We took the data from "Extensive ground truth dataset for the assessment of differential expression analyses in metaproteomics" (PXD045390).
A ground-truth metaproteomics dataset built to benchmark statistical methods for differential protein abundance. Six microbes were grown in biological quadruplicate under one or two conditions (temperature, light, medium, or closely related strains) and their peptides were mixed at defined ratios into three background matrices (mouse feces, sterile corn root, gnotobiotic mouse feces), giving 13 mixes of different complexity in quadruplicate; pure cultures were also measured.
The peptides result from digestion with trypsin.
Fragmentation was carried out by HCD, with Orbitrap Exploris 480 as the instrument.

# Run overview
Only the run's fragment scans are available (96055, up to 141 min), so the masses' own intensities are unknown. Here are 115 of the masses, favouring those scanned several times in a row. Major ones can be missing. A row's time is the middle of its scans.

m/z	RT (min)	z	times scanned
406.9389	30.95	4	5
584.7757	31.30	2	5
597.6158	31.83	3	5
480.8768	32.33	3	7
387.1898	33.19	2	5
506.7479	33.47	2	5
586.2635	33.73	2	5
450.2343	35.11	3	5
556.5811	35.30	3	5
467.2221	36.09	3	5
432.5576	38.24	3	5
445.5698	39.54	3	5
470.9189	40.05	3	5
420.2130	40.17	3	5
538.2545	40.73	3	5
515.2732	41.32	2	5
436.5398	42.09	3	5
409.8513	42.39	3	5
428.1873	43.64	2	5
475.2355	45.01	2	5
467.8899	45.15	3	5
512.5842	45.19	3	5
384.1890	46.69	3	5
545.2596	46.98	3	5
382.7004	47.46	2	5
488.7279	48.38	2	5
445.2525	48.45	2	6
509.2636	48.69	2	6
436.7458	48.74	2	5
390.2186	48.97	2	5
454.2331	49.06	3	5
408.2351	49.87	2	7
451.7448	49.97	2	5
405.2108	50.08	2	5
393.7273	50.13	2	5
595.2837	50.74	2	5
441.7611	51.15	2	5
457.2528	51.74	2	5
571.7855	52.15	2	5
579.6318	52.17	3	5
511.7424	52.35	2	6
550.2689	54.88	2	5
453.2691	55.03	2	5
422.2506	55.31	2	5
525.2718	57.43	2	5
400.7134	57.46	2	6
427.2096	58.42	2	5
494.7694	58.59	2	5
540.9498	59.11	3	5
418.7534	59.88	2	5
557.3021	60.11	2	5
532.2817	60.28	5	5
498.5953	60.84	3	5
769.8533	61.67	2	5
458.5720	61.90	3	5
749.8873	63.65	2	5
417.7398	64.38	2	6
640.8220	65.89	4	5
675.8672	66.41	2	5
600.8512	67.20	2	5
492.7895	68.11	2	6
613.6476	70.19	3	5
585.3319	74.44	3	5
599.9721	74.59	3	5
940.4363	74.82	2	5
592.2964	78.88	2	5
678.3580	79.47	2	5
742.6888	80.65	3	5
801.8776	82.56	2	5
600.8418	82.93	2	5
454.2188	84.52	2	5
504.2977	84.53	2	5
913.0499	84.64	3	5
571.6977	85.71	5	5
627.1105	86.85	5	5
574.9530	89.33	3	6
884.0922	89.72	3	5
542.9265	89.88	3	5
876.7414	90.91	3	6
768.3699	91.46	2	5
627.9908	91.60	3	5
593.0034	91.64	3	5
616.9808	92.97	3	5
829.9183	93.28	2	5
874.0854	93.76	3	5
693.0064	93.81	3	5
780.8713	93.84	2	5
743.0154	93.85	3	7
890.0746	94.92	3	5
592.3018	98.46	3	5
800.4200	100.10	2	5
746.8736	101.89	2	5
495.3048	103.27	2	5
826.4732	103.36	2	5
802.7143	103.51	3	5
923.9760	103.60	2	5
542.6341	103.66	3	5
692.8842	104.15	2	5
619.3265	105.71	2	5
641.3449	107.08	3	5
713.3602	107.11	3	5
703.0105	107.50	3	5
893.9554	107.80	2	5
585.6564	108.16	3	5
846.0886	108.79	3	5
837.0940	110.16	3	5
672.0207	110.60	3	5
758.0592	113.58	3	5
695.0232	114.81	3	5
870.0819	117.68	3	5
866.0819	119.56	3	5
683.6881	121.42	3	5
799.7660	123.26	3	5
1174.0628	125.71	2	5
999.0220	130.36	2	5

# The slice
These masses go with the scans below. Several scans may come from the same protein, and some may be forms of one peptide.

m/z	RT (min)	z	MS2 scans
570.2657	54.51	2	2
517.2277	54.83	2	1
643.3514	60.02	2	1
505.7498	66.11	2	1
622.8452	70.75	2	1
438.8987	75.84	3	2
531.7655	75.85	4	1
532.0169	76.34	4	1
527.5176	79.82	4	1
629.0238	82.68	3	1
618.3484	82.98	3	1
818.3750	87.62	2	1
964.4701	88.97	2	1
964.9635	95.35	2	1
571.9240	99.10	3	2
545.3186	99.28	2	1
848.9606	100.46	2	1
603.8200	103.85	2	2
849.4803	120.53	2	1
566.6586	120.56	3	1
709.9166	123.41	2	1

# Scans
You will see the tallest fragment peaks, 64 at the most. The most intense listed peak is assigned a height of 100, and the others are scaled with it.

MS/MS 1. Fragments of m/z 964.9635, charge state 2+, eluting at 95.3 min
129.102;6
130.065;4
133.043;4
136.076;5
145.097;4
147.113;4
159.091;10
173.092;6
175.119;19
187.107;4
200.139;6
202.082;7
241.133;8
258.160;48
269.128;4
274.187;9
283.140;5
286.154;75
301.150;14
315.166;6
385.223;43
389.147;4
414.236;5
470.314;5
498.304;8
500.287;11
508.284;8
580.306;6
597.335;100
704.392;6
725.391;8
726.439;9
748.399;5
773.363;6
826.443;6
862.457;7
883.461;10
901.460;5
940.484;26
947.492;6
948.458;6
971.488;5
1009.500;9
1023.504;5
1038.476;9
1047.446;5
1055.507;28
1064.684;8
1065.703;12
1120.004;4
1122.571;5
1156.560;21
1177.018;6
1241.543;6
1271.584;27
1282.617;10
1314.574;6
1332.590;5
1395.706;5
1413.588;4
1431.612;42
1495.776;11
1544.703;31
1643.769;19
Peptide call: WVVLC[+57.0215]DTN[+0.9840]GGTQPPEVR 99%
Protein: Citramalate synthase (leuA2, Q1MJ27, Rhizobium johnstonii)
Peaks accounted for: [(133.043, "C(cam) immonium"), (159.091, "W immonium"), (175.119, "y1+"), (258.160, "a2+"), (274.187, "y2+"), (286.154, "b2+"), (385.223, "b3+"), (389.147, "LC[+57.0215]D internal"), (470.314, "a4+"), (498.304, "b4+"), (500.287, "y4+"), (580.306, "y5-NH3+"), (597.335, "y5+"), (725.391, "y6+"), (773.363, "b6+"), (826.443, "y7+"), (883.461, "y8+"), (940.484, "y9+"), (1038.476, "y10-NH3+"), (1055.507, "y10+"), (1156.560, "y11+"), (1271.584, "y12+"), (1314.574, "b12-H2O+"), (1332.590, "b12+"), (1431.612, "y13+"), (1544.703, "y14+"), (1643.769, "y15+")]

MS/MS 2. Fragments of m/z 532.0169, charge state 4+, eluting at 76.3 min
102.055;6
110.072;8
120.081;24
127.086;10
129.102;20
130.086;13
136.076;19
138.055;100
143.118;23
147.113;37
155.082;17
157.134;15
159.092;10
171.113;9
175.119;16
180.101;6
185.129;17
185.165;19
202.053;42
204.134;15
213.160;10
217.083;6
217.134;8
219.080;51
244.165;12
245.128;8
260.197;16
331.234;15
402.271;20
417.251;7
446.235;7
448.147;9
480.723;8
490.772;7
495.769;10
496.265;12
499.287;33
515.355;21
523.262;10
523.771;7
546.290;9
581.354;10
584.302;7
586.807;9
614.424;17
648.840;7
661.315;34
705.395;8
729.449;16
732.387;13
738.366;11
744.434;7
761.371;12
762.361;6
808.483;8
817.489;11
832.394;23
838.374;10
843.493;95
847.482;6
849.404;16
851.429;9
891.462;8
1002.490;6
Peptide call: IMSEQPHHLVISDFNMPK isolated at M+2 70% or IM[+15.9949]AEQPHHLVISDFNMPK isolated at M+2 10%
The fragments do not clearly separate these candidates.
Fragments explained for the leading candidate: [(102.055, "E immonium"), (110.072, "H immonium"), (120.081, "F immonium"), (129.102, "y1-H2O+"), (130.086, "y1-NH3+"), (147.113, "y1+"), (217.134, "a2+"), (244.165, "y2+"), (245.128, "b2+"), (480.723, "b8++"), (586.807, "b10++"), (838.374, "y7+")]

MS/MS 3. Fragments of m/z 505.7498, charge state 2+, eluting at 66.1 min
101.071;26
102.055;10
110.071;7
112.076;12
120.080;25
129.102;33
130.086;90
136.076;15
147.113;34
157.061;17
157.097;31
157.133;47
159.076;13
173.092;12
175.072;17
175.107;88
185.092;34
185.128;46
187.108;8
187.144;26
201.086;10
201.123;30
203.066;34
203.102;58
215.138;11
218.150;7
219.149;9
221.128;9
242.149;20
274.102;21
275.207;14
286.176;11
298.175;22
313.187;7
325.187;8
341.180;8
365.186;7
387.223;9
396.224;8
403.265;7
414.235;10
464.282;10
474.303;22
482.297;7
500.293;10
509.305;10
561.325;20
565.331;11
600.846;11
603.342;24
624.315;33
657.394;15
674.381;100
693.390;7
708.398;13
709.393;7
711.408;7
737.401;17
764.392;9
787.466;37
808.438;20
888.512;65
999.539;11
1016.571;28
Peptide call: SDAIC[+57.0215]FVAK 99%
Protein: Citramalate synthase (leuA2, Q1MJ27, Rhizobium johnstonii)
Peaks accounted for: [(120.080, "F immonium"), (129.102, "y1-H2O+"), (130.086, "y1-NH3+"), (147.113, "y1+"), (175.072, "a2+"), (201.123, "y2-NH3+"), (203.066, "b2+"), (218.150, "y2+"), (274.102, "b3+"), (464.282, "y4+"), (624.315, "y5+"), (737.401, "y6+"), (808.438, "y7+")]
Apparently also in the isolation window: TTLALQTIAEAQKK, charge 3, m/z 505.96; its peaks: b2+ 203.102, y2+ 275.207, b4+ 387.223, y3+ 403.265, y4+ 474.303, y5+ 603.342, y6+ 674.381, y7+ 787.466, y8+ 888.512, y9+ 1016.571

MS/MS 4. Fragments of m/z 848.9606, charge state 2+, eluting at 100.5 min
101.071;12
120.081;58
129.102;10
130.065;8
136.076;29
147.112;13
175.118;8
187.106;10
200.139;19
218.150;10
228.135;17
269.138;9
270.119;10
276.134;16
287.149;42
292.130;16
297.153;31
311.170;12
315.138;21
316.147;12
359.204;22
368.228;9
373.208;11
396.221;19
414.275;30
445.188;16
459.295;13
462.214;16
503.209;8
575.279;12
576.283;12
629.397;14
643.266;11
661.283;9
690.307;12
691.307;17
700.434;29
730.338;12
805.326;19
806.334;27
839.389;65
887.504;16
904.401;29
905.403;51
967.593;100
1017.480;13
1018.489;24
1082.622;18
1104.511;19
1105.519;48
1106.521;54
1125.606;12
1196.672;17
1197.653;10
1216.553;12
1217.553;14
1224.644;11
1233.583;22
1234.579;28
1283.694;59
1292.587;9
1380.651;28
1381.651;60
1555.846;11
Peptide call: AGVSVSNDPGIAGLLQAK 99%
Protein: Citramalate synthase (leuA2, Q1MJ27, Rhizobium johnstonii)
Peaks accounted for: [(101.071, "a2+"), (129.102, "y1-H2O+"), (147.112, "y1+"), (200.139, "a3+"), (218.150, "y2+"), (228.135, "b3+"), (297.153, "b4-H2O+"), (373.208, "VSVS internal"), (396.221, "b5-H2O+"), (459.295, "y4+"), (629.397, "y6+"), (700.434, "y7+"), (730.338, "b8+"), (967.593, "y10+"), (1082.622, "y11+"), (1196.672, "y12+"), (1283.694, "y13+")]
Apparently also in the isolation window: QWFQSIVDDTDSPR, charge 2, m/z 847.39; its peaks: y1+ 175.118, y3+ 359.204, b3+ 462.214, y5+ 575.279, y6+ 690.307, y7+ 805.326, y8+ 904.401, y9+ 1017.480, y10+ 1104.511

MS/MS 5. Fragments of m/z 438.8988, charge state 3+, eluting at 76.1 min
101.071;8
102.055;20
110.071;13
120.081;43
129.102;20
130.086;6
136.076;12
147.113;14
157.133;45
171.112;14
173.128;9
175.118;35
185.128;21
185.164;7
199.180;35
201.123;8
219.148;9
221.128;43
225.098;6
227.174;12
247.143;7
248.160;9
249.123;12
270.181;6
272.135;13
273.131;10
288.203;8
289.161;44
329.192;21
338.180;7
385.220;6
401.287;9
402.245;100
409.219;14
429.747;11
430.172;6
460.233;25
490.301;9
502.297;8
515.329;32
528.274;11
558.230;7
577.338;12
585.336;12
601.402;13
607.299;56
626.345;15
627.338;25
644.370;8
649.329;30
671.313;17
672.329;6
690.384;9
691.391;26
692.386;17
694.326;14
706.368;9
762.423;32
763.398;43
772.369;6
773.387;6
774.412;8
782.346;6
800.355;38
Peptide call: LSHAFDELLNR 99%
Protein: Citramalate synthase (leuA2, Q1MJ27, Rhizobium johnstonii)
Peaks accounted for: [(102.055, "E immonium"), (110.071, "H immonium"), (120.081, "F immonium"), (173.128, "a2+"), (175.118, "y1+"), (201.123, "b2+"), (272.135, "y2-NH3+"), (289.161, "y2+"), (338.180, "b3+"), (385.220, "y3-NH3+"), (402.245, "y3+"), (409.219, "b4+"), (515.329, "y4+"), (627.338, "y5-NH3+"), (644.370, "y5+"), (671.313, "b6+"), (782.346, "b7-H2O+"), (800.355, "b7+")]

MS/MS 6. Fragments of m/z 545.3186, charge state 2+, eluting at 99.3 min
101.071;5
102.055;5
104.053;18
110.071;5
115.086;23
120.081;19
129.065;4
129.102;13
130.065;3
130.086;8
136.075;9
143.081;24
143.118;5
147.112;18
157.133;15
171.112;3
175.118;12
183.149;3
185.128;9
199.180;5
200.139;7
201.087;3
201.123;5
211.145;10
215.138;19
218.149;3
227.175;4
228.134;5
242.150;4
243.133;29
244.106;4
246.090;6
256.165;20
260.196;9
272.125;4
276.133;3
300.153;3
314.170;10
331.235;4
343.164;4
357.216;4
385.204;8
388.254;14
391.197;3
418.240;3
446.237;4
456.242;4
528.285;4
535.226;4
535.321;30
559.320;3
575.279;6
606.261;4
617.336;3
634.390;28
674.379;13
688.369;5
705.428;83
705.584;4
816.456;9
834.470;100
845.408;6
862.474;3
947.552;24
Peptide call: AAIEAVFGALK 99%
Protein: CheY2-probable major role in interaction with flagellar motor (cheY2, Q1MLG7, Rhizobium johnstonii)
Peaks accounted for: [(101.071, "GA-CO internal"), (102.055, "E immonium"), (115.086, "a2+"), (120.081, "F immonium"), (129.065, "GA internal"), (129.102, "y1-H2O+"), (130.086, "y1-NH3+"), (143.081, "b2+"), (143.118, "AV-CO internal"), (147.112, "y1+"), (157.133, "AI-CO internal"), (171.112, "AV internal"), (185.128, "AI internal"), (201.087, "EA internal"), (215.138, "IE-CO internal"), (242.150, "GAL internal"), (243.133, "IE internal"), (256.165, "b3+"), (260.196, "y2+"), (276.133, "FGA internal"), (300.153, "EAV internal"), (314.170, "AIE internal"), (331.235, "y3+"), (385.204, "b4+"), (388.254, "y4+"), (456.242, "b5+"), (535.321, "y5+"), (634.390, "y6+"), (705.428, "y7+"), (816.456, "y8-H2O+"), (834.470, "y8+"), (947.552, "y9+")]

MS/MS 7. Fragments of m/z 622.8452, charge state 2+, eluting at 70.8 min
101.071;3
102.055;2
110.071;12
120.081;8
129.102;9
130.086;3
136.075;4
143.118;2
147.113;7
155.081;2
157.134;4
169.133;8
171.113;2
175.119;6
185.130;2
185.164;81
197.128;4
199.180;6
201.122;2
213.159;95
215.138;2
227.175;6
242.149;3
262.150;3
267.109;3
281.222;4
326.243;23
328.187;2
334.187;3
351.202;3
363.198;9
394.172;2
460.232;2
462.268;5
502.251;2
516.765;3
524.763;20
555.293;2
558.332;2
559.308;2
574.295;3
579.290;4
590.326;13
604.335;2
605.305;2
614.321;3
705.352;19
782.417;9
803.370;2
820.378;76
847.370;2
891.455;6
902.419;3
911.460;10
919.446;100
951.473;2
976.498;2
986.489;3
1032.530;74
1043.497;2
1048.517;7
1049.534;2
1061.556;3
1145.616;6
Peptide call: VLIVDDQVTSR 99%
Protein: CheY2-probable major role in interaction with flagellar motor (cheY2, Q1MLG7, Rhizobium johnstonii)
Peaks accounted for: [(101.071, "Q immonium"), (175.119, "y1+"), (185.164, "a2+"), (199.180, "LI-CO internal"), (201.122, "VT internal"), (213.159, "b2+"), (227.175, "LI internal"), (262.150, "y2+"), (326.243, "b3+"), (328.187, "IVD internal"), (363.198, "y3+"), (462.268, "y4+"), (516.765, "y9++"), (590.326, "y5+"), (705.352, "y6+"), (820.378, "y7+"), (902.419, "y8-NH3+"), (919.446, "y8+"), (1032.530, "y9+"), (1145.616, "y10+")]

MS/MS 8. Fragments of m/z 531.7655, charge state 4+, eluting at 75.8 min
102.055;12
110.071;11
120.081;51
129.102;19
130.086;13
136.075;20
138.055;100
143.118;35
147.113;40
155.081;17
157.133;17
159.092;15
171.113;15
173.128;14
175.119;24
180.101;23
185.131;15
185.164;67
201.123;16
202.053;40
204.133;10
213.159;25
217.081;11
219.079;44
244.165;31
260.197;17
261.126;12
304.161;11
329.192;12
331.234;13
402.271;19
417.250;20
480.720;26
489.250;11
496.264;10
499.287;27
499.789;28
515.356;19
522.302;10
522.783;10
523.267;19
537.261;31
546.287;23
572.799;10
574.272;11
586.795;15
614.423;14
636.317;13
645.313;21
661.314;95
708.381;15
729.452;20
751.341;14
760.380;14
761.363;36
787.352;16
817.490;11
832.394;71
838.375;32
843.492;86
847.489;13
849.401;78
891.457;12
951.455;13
Peptide call: IM[+15.9949]AEQPHHLVISDFNMPK isolated at M+1 90% or IMSEQPHHLVISDFNMPK isolated at M+1 10%
The fragments do not clearly separate these candidates.
Protein: CheY2-probable major role in interaction with flagellar motor (cheY2, Q1MLG7, Rhizobium johnstonii)
Fragments explained for the leading candidate: [(102.055, "E immonium"), (110.071, "H immonium"), (120.081, "F immonium"), (129.102, "y1-H2O+"), (130.086, "y1-NH3+"), (147.113, "y1+"), (244.165, "y2+"), (261.126, "b2+"), (480.720, "b8++"), (489.250, "y4+"), (537.261, "b9++"), (586.795, "b10++"), (636.317, "y5+"), (751.341, "y6+"), (838.375, "y7+"), (951.455, "y8+")]

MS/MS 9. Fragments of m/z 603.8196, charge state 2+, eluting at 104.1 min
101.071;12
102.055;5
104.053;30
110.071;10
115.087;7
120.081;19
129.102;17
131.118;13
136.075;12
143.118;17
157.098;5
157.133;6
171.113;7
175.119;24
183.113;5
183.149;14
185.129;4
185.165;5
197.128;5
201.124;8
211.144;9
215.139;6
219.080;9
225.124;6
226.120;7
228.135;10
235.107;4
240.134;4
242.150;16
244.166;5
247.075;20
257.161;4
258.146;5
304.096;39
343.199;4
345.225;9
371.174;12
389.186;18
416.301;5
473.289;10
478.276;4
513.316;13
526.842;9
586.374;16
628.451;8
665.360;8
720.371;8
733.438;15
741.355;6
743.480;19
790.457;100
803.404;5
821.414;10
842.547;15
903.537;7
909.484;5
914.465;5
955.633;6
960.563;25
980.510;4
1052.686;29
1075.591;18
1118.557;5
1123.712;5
Peptide call: MDGIGFLQAVR 99%
Protein: CheY2-probable major role in interaction with flagellar motor (cheY2, Q1MLG7, Rhizobium johnstonii)
Peaks accounted for: [(101.071, "Q immonium"), (104.053, "M immonium"), (120.081, "F immonium"), (143.118, "GI-CO internal"), (171.113, "GI internal"), (175.119, "y1+"), (219.080, "a2+"), (228.135, "GIG internal"), (247.075, "b2+"), (257.161, "y2-NH3+"), (304.096, "b3+"), (345.225, "y3+"), (733.438, "y6+"), (790.457, "y7+"), (903.537, "y8+"), (960.563, "y9+"), (1075.591, "y10+")]
Apparently also in the isolation window: IQTPVIHSDAPQAPLVDLVLKR, charge 4, m/z 603.35; its peaks: b2+ 242.150, b3+ 343.199, y3+ 416.301, y5+ 628.451, y6+ 743.480, y7+ 842.547, y8+ 955.633, y9+ 1052.686

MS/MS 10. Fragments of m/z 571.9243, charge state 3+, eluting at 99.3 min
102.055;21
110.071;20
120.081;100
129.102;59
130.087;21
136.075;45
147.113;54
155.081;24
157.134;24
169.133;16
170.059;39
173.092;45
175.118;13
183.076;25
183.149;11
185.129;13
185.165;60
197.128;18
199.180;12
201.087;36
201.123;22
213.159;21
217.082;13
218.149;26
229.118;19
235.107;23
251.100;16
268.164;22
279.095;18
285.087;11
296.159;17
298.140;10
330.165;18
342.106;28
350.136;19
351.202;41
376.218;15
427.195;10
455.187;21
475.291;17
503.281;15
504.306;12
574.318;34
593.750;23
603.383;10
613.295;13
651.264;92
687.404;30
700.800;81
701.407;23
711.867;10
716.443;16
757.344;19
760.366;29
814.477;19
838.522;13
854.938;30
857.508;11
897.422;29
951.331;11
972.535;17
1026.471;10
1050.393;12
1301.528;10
Peptide call: EAIVDC[+57.0215]EHFFDGFK 99%
Protein: Citramalate synthase (leuA2, Q1MJ27, Rhizobium johnstonii)
Peaks accounted for: [(102.055, "a1+"), (110.071, "H immonium"), (120.081, "F immonium"), (129.102, "y1-H2O+"), (130.087, "y1-NH3+"), (147.113, "y1+"), (157.134, "AI-CO internal"), (173.092, "a2+"), (183.076, "b2-H2O+"), (185.129, "AI internal"), (185.165, "IV-CO internal"), (201.087, "b2+"), (213.159, "IV internal"), (296.159, "b3-H2O+"), (351.202, "y3+"), (593.750, "y9++"), (613.295, "y5+"), (651.264, "y10++"), (700.800, "y11++"), (757.344, "y12++"), (760.366, "y6+"), (897.422, "y7+"), (1026.471, "y8+"), (1301.528, "y10+")]

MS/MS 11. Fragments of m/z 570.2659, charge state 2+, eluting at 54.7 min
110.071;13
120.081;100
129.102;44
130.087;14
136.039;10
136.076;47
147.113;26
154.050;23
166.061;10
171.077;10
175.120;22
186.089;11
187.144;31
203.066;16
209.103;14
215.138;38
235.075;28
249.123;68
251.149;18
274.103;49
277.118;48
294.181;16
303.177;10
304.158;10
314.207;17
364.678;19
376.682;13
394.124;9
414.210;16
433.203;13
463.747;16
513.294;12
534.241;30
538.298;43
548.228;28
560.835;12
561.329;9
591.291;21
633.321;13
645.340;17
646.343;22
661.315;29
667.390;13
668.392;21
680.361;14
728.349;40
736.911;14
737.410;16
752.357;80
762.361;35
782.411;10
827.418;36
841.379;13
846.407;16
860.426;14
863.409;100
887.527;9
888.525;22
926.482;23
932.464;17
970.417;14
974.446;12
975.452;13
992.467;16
Peptide call: FETTIDEER 99%
Protein: Citramalate synthase (leuA2, Q1MJ27, Rhizobium johnstonii)
Peaks accounted for: [(120.081, "F immonium"), (175.120, "y1+"), (249.123, "a2+"), (277.118, "b2+"), (304.158, "y2+"), (433.203, "y3+"), (548.228, "y4+"), (661.315, "y5+"), (762.361, "y6+"), (863.409, "y7+"), (974.446, "y8-H2O+"), (975.452, "y8-H2O+ iso1")]
Apparently also in the isolation window: TLVVHEVMGR, charge 2, m/z 570.81; its peaks: b2+ 215.138, b3+ 314.207, y5+ 591.291, y6+ 728.349, y7+ 827.418, y8+ 926.482

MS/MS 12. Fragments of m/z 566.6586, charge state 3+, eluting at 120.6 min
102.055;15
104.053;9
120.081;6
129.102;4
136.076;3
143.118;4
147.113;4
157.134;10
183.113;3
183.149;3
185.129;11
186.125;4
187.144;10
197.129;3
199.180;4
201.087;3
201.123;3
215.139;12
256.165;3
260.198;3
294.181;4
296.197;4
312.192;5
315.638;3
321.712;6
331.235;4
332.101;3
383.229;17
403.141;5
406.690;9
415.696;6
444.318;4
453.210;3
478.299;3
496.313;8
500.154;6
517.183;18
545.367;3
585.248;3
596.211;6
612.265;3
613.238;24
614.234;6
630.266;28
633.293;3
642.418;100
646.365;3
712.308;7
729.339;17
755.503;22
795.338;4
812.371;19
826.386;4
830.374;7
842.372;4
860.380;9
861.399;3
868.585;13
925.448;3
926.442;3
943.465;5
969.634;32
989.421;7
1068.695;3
Peptide call: C[+57.0215]GNANLVTLIPTLALK 99%
Protein: Citramalate synthase (leuA2, Q1MJ27, Rhizobium johnstonii)
Peaks accounted for: [(129.102, "y1-H2O+"), (147.113, "y1+"), (157.134, "LA-CO internal"), (183.113, "VT-H2O internal"), (185.129, "LA internal"), (187.144, "TL-CO internal"), (197.129, "TL-H2O internal"), (201.123, "VT internal"), (215.139, "TL internal"), (260.198, "y2+"), (294.181, "IPT-H2O internal"), (312.192, "IPT internal"), (321.712, "y6++"), (331.235, "y3+"), (332.101, "b3+"), (383.229, "PTLA internal"), (403.141, "b4+"), (444.318, "y4+"), (496.313, "PTLAL internal"), (500.154, "b5-NH3+"), (517.183, "b5+"), (545.367, "y5+"), (612.265, "b6-H2O+"), (613.238, "b6-NH3+"), (630.266, "b6+"), (642.418, "y6+"), (712.308, "b7-NH3+"), (729.339, "b7+"), (755.503, "y7+"), (812.371, "b8-H2O+"), (830.374, "b8+"), (868.585, "y8+"), (925.448, "b9-H2O+"), (926.442, "b9-NH3+"), (943.465, "b9+"), (969.634, "y9+"), (1068.695, "y10+")]

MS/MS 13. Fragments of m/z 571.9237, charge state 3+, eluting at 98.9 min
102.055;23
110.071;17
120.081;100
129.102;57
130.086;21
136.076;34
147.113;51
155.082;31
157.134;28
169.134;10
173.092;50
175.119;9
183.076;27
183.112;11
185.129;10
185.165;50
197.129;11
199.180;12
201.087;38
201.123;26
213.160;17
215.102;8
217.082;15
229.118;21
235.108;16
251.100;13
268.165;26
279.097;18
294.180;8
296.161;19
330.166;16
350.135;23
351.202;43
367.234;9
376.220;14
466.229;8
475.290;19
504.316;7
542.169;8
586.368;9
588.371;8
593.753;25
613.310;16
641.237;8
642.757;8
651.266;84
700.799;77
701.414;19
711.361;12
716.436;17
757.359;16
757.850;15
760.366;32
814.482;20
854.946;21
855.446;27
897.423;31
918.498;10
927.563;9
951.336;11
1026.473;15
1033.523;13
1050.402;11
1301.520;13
Same precursor as scan 10 and at about the same time. The peaks in common include that scan's y3+, y6+, y7+, y8+, y9++, y10+, y10++ and y11++.
Peptide call: EAIVDC[+57.0215]EHFFDGFK 99%
Protein: Citramalate synthase (leuA2, Q1MJ27, Rhizobium johnstonii)
Peaks accounted for: [(102.055, "a1+"), (110.071, "H immonium"), (120.081, "F immonium"), (129.102, "y1-H2O+"), (130.086, "y1-NH3+"), (147.113, "y1+"), (157.134, "AI-CO internal"), (173.092, "a2+"), (183.076, "b2-H2O+"), (185.129, "AI internal"), (185.165, "IV-CO internal"), (201.087, "b2+"), (213.160, "IV internal"), (215.102, "VD internal"), (294.180, "y2+"), (296.161, "b3-H2O+"), (351.202, "y3+"), (466.229, "y4+"), (542.169, "DC[+57.0215]EH internal"), (593.753, "y9++"), (642.757, "y10-NH3++"), (651.266, "y10++"), (700.799, "y11++"), (760.366, "y6+"), (897.423, "y7+"), (1026.473, "y8+"), (1301.520, "y10+")]

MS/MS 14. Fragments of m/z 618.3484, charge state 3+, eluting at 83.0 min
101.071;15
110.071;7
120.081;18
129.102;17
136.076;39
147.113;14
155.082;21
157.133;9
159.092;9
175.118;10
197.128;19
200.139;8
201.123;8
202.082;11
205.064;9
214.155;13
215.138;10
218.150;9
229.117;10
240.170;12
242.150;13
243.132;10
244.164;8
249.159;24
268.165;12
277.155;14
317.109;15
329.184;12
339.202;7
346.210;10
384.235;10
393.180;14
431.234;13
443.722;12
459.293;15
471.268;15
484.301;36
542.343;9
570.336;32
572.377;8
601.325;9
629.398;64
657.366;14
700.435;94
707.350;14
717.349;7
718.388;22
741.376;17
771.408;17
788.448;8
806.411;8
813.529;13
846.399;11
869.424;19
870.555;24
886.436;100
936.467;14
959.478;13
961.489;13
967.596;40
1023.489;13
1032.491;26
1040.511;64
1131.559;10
Compared with scan 4, this peptide measures about 156.12 Da heavier. The peaks in common include that scan's y1+, y2+, y4+, y6+, y7+ and y10+. Moved by the same mass: scan 4's b8+ to 886.436 (b9+ here).
Peptide call: RAGVSVSNDPGIAGLLQAK 99%
Protein: Citramalate synthase (leuA2, Q1MJ27, Rhizobium johnstonii)
Peaks accounted for: [(101.071, "Q immonium"), (129.102, "y1-H2O+"), (147.113, "y1+"), (155.082, "PG internal"), (200.139, "y2-H2O+"), (201.123, "y2-NH3+"), (202.082, "SN internal"), (214.155, "LQ-CO internal"), (218.150, "y2+"), (242.150, "LQ internal"), (268.165, "PGI internal"), (277.155, "b6-NH3++"), (317.109, "SND internal"), (329.184, "b7++"), (339.202, "PGIA internal"), (346.210, "y3+"), (384.235, "b4+"), (443.722, "b9++"), (459.293, "y4+"), (471.268, "b5+"), (484.301, "y10++"), (542.343, "a6+"), (570.336, "b6+"), (572.377, "y5+"), (629.398, "y6+"), (657.366, "b7+"), (700.435, "y7+"), (771.408, "b8+"), (886.436, "b9+"), (967.596, "y10+"), (1023.489, "b11-NH3+"), (1040.511, "b11+")]

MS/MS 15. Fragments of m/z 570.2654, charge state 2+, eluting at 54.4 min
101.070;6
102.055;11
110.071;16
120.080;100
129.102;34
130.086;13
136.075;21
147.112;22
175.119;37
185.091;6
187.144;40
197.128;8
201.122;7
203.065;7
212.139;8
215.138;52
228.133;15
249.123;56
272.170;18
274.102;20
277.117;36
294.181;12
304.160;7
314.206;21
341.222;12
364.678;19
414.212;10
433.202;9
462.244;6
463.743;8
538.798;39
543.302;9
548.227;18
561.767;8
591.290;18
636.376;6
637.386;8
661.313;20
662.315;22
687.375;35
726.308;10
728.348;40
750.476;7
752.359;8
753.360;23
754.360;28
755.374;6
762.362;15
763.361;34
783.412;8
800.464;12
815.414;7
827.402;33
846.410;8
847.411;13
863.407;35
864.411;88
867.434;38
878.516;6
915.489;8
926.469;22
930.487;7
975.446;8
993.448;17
The same precursor as scan 11 and at about the same time. The peaks in common include scan 11's b2+, y1+, y2+, y3+, y4+, y5+, y6+ and y7+.
Peptide call: FETTIDEER 99%
Protein: Citramalate synthase (leuA2, Q1MJ27, Rhizobium johnstonii)
Peaks accounted for: [(102.055, "E immonium"), (120.080, "F immonium"), (175.119, "y1+"), (249.123, "a2+"), (277.117, "b2+"), (304.160, "y2+"), (433.202, "y3+"), (548.227, "y4+"), (661.313, "y5+"), (762.362, "y6+"), (863.407, "y7+")]
Apparently also in the isolation window: TLVVHEVMGR, charge 2, m/z 570.81; its peaks: b2+ 215.138, b3+ 314.206, y4+ 462.244, y5+ 591.290, y6+ 728.348

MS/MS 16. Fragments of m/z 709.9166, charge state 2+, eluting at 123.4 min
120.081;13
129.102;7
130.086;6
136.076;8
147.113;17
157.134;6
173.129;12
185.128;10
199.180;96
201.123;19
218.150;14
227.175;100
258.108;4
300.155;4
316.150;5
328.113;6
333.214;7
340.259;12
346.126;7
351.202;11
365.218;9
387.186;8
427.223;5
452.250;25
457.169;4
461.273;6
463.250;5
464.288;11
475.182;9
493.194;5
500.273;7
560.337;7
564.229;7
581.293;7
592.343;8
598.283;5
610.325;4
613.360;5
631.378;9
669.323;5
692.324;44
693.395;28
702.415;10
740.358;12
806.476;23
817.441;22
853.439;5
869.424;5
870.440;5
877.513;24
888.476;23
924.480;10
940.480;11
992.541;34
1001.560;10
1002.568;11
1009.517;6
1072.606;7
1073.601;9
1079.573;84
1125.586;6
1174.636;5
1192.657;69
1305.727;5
Peptide call: LLLSDALTQLGFK 99%
Protein: CheY2-probable major role in interaction with flagellar motor (cheY2, Q1MLG7, Rhizobium johnstonii)
Peaks accounted for: [(120.081, "F immonium"), (129.102, "y1-H2O+"), (130.086, "y1-NH3+"), (147.113, "y1+"), (157.134, "AL-CO internal"), (185.128, "AL internal"), (199.180, "a2+"), (227.175, "b2+"), (300.155, "DAL internal"), (316.150, "LSD internal"), (340.259, "b3+"), (351.202, "y3+"), (387.186, "LSDA internal"), (464.288, "y4+"), (592.343, "y5+"), (613.360, "b6+"), (693.395, "y6+"), (806.476, "y7+"), (877.513, "y8+"), (992.541, "y9+"), (1079.573, "y10+"), (1174.636, "y11-H2O+"), (1192.657, "y11+")]
Apparently also in the isolation window: ISPSGADGLAALALADAAVQSVK, charge 3, m/z 709.05; its peaks: b2+ 201.123, y3+ 333.214, y4+ 461.273, y5+ 560.337, y6+ 631.378, y7+ 702.415, y8+ 817.441, y9+ 888.476, y10+ 1001.560, y11+ 1072.606

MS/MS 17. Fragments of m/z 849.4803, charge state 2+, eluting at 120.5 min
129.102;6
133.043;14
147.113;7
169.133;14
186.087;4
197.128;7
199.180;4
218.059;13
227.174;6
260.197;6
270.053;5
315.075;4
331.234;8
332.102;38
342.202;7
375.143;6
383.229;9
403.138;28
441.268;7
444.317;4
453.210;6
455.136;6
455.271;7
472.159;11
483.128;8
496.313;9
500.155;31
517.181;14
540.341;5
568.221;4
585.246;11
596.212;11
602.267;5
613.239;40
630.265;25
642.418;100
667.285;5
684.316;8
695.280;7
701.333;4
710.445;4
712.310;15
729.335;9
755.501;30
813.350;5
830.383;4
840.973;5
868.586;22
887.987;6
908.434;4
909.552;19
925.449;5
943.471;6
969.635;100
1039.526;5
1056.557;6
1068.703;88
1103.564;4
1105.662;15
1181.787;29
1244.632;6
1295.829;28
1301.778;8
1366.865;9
Same neutral mass as scan 12, in a different charge state and at about the same time. The peaks in common include that scan's y2+, y3+, y4+, y6+, y7+, y8+, y9+ and y10+.
Peptide call: C[+57.0215]GNANLVTLIPTLALK 99%
Protein: Citramalate synthase (leuA2, Q1MJ27, Rhizobium johnstonii)
Peaks accounted for: [(129.102, "y1-H2O+"), (133.043, "a1+"), (147.113, "y1+"), (186.087, "NA internal"), (199.180, "LI-CO internal"), (218.059, "b2+"), (227.174, "LI internal"), (260.197, "y2+"), (315.075, "b3-NH3+"), (331.234, "y3+"), (332.102, "b3+"), (375.143, "a4+"), (383.229, "PTLA internal"), (403.138, "b4+"), (444.317, "y4+"), (496.313, "PTLAL internal"), (500.155, "b5-NH3+"), (517.181, "b5+"), (602.267, "a6+"), (613.239, "b6-NH3+"), (630.265, "b6+"), (642.418, "y6+"), (712.310, "b7-NH3+"), (729.335, "b7+"), (755.501, "y7+"), (813.350, "b8-NH3+"), (830.383, "b8+"), (840.973, "parent-NH3++"), (868.586, "y8+"), (925.449, "b9-H2O+"), (943.471, "b9+"), (969.635, "y9+"), (1039.526, "b10-NH3+"), (1056.557, "b10+"), (1068.703, "y10+"), (1181.787, "y11+"), (1295.829, "y12+"), (1366.865, "y13+")]

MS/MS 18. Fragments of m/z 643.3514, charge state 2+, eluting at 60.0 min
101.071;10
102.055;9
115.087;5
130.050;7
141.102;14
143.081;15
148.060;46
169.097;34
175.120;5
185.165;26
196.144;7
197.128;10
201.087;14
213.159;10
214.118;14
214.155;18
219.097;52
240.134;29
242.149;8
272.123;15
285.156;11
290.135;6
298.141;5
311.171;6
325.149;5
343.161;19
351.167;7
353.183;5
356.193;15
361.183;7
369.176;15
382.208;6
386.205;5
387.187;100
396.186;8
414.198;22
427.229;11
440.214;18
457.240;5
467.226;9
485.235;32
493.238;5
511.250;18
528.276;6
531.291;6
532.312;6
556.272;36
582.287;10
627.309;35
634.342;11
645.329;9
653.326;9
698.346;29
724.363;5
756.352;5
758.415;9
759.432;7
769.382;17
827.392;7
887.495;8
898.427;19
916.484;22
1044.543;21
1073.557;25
Peptide call: QIQGTLNGIGER 90%
Protein: Citramalate synthase (leuA2, Q1MJ27, Rhizobium johnstonii)
Peaks accounted for: [(101.071, "a1+"), (102.055, "E immonium"), (175.120, "y1+"), (214.155, "a2+"), (242.149, "b2+"), (285.156, "LNG internal"), (353.183, "b3-NH3+"), (361.183, "y3+"), (386.205, "GTLN internal"), (427.229, "b4+"), (457.240, "y4-NH3+"), (511.250, "b5-NH3+"), (528.276, "b5+"), (531.291, "y5+"), (634.342, "parent-H2O++"), (645.329, "y6+"), (758.415, "y7+"), (916.484, "y9+"), (1044.543, "y10+")]

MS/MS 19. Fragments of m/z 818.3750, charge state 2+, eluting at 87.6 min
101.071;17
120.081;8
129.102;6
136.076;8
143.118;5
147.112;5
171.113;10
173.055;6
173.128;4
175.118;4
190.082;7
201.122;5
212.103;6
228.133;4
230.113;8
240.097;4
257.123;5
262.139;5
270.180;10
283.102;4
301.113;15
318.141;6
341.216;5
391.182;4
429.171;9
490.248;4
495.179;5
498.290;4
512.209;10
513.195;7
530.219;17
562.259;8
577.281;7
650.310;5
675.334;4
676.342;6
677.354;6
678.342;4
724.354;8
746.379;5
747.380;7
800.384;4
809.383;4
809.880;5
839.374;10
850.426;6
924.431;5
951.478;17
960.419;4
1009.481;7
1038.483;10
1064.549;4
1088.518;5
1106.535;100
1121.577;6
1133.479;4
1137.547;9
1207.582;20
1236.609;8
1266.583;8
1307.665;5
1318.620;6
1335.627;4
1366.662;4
Peptide call: DGQQTPGIDFSVEDK 99%
Protein: Citramalate synthase (leuA2, Q1MJ27, Rhizobium johnstonii)
Peaks accounted for: [(101.071, "Q immonium"), (120.081, "F immonium"), (129.102, "y1-H2O+"), (143.118, "GI-CO internal"), (147.112, "y1+"), (171.113, "GI internal"), (173.055, "b2+"), (212.103, "QT-H2O internal"), (230.113, "QT internal"), (257.123, "QQ internal"), (262.139, "y2+"), (283.102, "b3-H2O+"), (301.113, "b3+"), (391.182, "y3+"), (429.171, "b4+"), (490.248, "y4+"), (512.209, "b5-H2O+"), (513.195, "b5-NH3+"), (530.219, "b5+"), (577.281, "y5+"), (724.354, "y6+"), (839.374, "y7+"), (1009.481, "y9+"), (1088.518, "y10-H2O+"), (1106.535, "y10+"), (1207.582, "y11+"), (1318.620, "y12-NH3+"), (1335.627, "y12+")]

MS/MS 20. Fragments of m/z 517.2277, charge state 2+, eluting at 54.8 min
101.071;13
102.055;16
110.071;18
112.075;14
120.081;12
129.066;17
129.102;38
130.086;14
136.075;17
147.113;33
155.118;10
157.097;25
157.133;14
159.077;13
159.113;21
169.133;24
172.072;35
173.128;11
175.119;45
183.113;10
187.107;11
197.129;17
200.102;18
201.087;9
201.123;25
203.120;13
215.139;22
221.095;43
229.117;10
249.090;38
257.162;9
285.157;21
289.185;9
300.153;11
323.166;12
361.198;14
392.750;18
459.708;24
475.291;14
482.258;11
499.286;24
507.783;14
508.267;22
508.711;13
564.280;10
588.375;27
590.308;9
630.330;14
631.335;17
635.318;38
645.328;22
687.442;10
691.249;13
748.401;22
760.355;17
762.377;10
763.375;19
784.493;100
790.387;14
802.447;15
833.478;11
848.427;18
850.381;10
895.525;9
Peptide call: DGTDHFWR 99%
Protein: Succinate dehydrogenase hydrophobic membrane anchor subunit (sdhD, Q1MAV4, Rhizobium johnstonii)
Peaks accounted for: [(110.071, "H immonium"), (120.081, "F immonium"), (175.119, "y1+"), (323.166, "y4++"), (361.198, "y2+"), (508.267, "y3+"), (508.711, "parent-NH3++"), (645.328, "y4+"), (760.355, "y5+")]

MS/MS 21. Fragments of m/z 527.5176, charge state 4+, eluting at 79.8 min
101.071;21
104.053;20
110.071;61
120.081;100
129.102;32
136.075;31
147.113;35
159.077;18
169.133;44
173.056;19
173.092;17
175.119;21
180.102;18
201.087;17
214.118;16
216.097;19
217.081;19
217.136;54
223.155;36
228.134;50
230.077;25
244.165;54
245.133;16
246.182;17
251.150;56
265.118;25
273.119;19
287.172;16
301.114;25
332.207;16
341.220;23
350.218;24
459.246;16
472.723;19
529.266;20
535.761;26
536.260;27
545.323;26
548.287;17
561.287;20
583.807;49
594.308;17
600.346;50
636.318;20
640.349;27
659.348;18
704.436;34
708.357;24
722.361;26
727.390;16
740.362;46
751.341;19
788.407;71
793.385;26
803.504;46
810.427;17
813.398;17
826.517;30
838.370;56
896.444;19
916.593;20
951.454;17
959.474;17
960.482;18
Peptide call: IMAEQPHHLVISDFNMPK 99%
Protein: CheY2-probable major role in interaction with flagellar motor (cheY2, Q1MLG7, Rhizobium johnstonii)
Peaks accounted for: [(101.071, "Q immonium"), (104.053, "M immonium"), (110.071, "H immonium"), (120.081, "F immonium"), (129.102, "y1-H2O+"), (147.113, "y1+"), (217.136, "a2+"), (244.165, "y2+"), (245.133, "b2+"), (350.218, "HLV internal"), (472.723, "b8++"), (529.266, "b9++"), (636.318, "y5+"), (751.341, "y6+"), (838.370, "y7+"), (896.444, "y15++"), (951.454, "y8+")]

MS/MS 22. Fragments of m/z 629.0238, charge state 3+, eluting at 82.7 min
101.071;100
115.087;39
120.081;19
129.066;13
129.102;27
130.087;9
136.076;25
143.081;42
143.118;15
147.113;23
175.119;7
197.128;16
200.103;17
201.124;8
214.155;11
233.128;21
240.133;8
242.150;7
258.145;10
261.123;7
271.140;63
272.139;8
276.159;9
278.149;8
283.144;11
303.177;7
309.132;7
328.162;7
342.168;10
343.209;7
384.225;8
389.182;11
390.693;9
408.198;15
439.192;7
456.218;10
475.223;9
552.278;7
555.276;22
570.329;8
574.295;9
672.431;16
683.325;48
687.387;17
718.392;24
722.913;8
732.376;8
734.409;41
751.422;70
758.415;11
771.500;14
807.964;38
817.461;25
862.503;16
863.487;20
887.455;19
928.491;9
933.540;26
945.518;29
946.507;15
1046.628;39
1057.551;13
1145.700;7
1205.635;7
Peptide call: AAQLGANNVLAKPFTIEK 99%
Protein: CheY2-probable major role in interaction with flagellar motor (cheY2, Q1MLG7, Rhizobium johnstonii)
Peaks accounted for: [(101.071, "Q immonium"), (115.087, "a2+"), (120.081, "F immonium"), (129.066, "GA internal"), (129.102, "y1-H2O+"), (130.087, "y1-NH3+"), (143.081, "b2+"), (147.113, "y1+"), (200.103, "AQ internal"), (214.155, "QL-CO internal"), (242.150, "QL internal"), (258.145, "y2-H2O+"), (271.140, "b3+"), (276.159, "y2+"), (328.162, "NNV internal"), (384.225, "b4+"), (687.387, "y12++"), (722.913, "y13++"), (734.409, "y6+"), (751.422, "y14++"), (807.964, "y15++"), (862.503, "y7+"), (863.487, "y16-NH3++"), (933.540, "y8+"), (1046.628, "y9+"), (1145.700, "y10+")]
Apparently also in the isolation window: GHNVFQPYQVNAALMAK, charge 3, m/z 629.99; its peaks: b3+ 309.132, b4+ 408.198, b6+ 683.325, y7+ 718.392, y8+ 817.461, y9+ 945.518, y11+ 1205.635

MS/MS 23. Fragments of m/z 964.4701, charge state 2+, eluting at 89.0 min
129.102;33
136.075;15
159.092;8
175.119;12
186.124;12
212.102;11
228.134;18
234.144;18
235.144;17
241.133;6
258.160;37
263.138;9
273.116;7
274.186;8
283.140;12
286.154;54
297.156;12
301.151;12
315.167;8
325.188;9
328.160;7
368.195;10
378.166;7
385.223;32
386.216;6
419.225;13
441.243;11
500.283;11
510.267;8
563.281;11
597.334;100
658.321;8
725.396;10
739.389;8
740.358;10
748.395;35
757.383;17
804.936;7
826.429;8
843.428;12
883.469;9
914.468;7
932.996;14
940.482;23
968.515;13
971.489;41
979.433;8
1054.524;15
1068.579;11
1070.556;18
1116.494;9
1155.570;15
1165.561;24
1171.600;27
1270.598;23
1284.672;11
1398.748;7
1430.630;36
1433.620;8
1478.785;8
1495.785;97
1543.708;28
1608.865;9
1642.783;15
Against scan 1, the neutral mass is about 0.99 Da lighter. Shared peaks include that scan's b3+, y1+, y2+, y4+, y5+, y6+, y8+ and y9+. Shifted by that mass: that scan's y10+ to 1054.524, y11+ to 1155.570, y12+ to 1270.598, y13+ to 1430.630, y14+ to 1543.708.
Peptide call: WVVLC[+57.0215]DTNGGTQPPEVR 99%
Protein: Citramalate synthase (leuA2, Q1MJ27, Rhizobium johnstonii)
Peaks accounted for: [(159.092, "W immonium"), (175.119, "y1+"), (258.160, "a2+"), (273.116, "TNG internal"), (274.186, "y2+"), (286.154, "b2+"), (385.223, "b3+"), (500.283, "y4+"), (597.334, "y5+"), (725.396, "y6+"), (883.469, "y8+"), (940.482, "y9+"), (1054.524, "y10+"), (1155.570, "y11+"), (1270.598, "y12+"), (1430.630, "y13+"), (1543.708, "y14+"), (1642.783, "y15+")]
Apparently also in the isolation window: INSASANVTVAGAGALPNLTVGASHTVSGQK, charge 3, m/z 964.84; its peaks: b2+ 228.134, b3+ 315.167, y4+ 419.225, b8+ 757.383, y8+ 843.428, y9+ 914.468, y10+ 971.489, y11+ 1070.556, y12+ 1171.600, y15+ 1495.785, y16+ 1608.865

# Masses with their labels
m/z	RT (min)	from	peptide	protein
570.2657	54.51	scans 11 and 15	FETTIDEER	leuA2
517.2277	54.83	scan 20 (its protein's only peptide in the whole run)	DGTDHFWR	sdhD (rests on one peptide)
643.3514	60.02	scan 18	QIQGTLNGIGER	leuA2
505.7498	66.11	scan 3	SDAIC[+57.0215]FVAK	leuA2
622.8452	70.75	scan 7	VLIVDDQVTSR	cheY2
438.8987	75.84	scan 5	LSHAFDELLNR	leuA2
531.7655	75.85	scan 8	IM[+15.9949]AEQPHHLVISDFNMPK isolated at M+1	cheY2
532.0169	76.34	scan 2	IMSEQPHHLVISDFNMPK isolated at M+2 (uncertain)	-
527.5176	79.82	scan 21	IMAEQPHHLVISDFNMPK	cheY2
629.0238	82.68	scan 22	AAQLGANNVLAKPFTIEK	cheY2
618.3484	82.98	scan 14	RAGVSVSNDPGIAGLLQAK	leuA2
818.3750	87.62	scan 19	DGQQTPGIDFSVEDK	leuA2
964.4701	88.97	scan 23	WVVLC[+57.0215]DTNGGTQPPEVR	leuA2
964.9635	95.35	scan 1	WVVLC[+57.0215]DTN[+0.9840]GGTQPPEVR	leuA2
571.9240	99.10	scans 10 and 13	EAIVDC[+57.0215]EHFFDGFK	leuA2
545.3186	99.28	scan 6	AAIEAVFGALK	cheY2
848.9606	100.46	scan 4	AGVSVSNDPGIAGLLQAK	leuA2
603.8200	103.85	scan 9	MDGIGFLQAVR	cheY2
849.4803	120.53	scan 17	C[+57.0215]GNANLVTLIPTLALK	leuA2
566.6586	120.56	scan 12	C[+57.0215]GNANLVTLIPTLALK	leuA2
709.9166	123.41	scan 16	LLLSDALTQLGFK	cheY2

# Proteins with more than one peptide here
- Scans 1, 3, 4, 5, 10, 11, 12, 13, 14, 15, 17, 18, 19 and 23: 10 peptides of Citramalate synthase (leuA2, Q1MJ27, Rhizobium johnstonii). These scans cover residues 14-28, 76-103, 137-150, 170-186, 227-254, 261-269 and 276-286 of its 537 residues.
- Scans 6, 7, 8, 9, 16, 21 and 22: 6 peptides of CheY2-probable major role in interaction with flagellar motor (cheY2, Q1MLG7, Rhizobium johnstonii). These scans cover residues 9-32, 46-74, 99-116 and 119-129 of its 129 residues.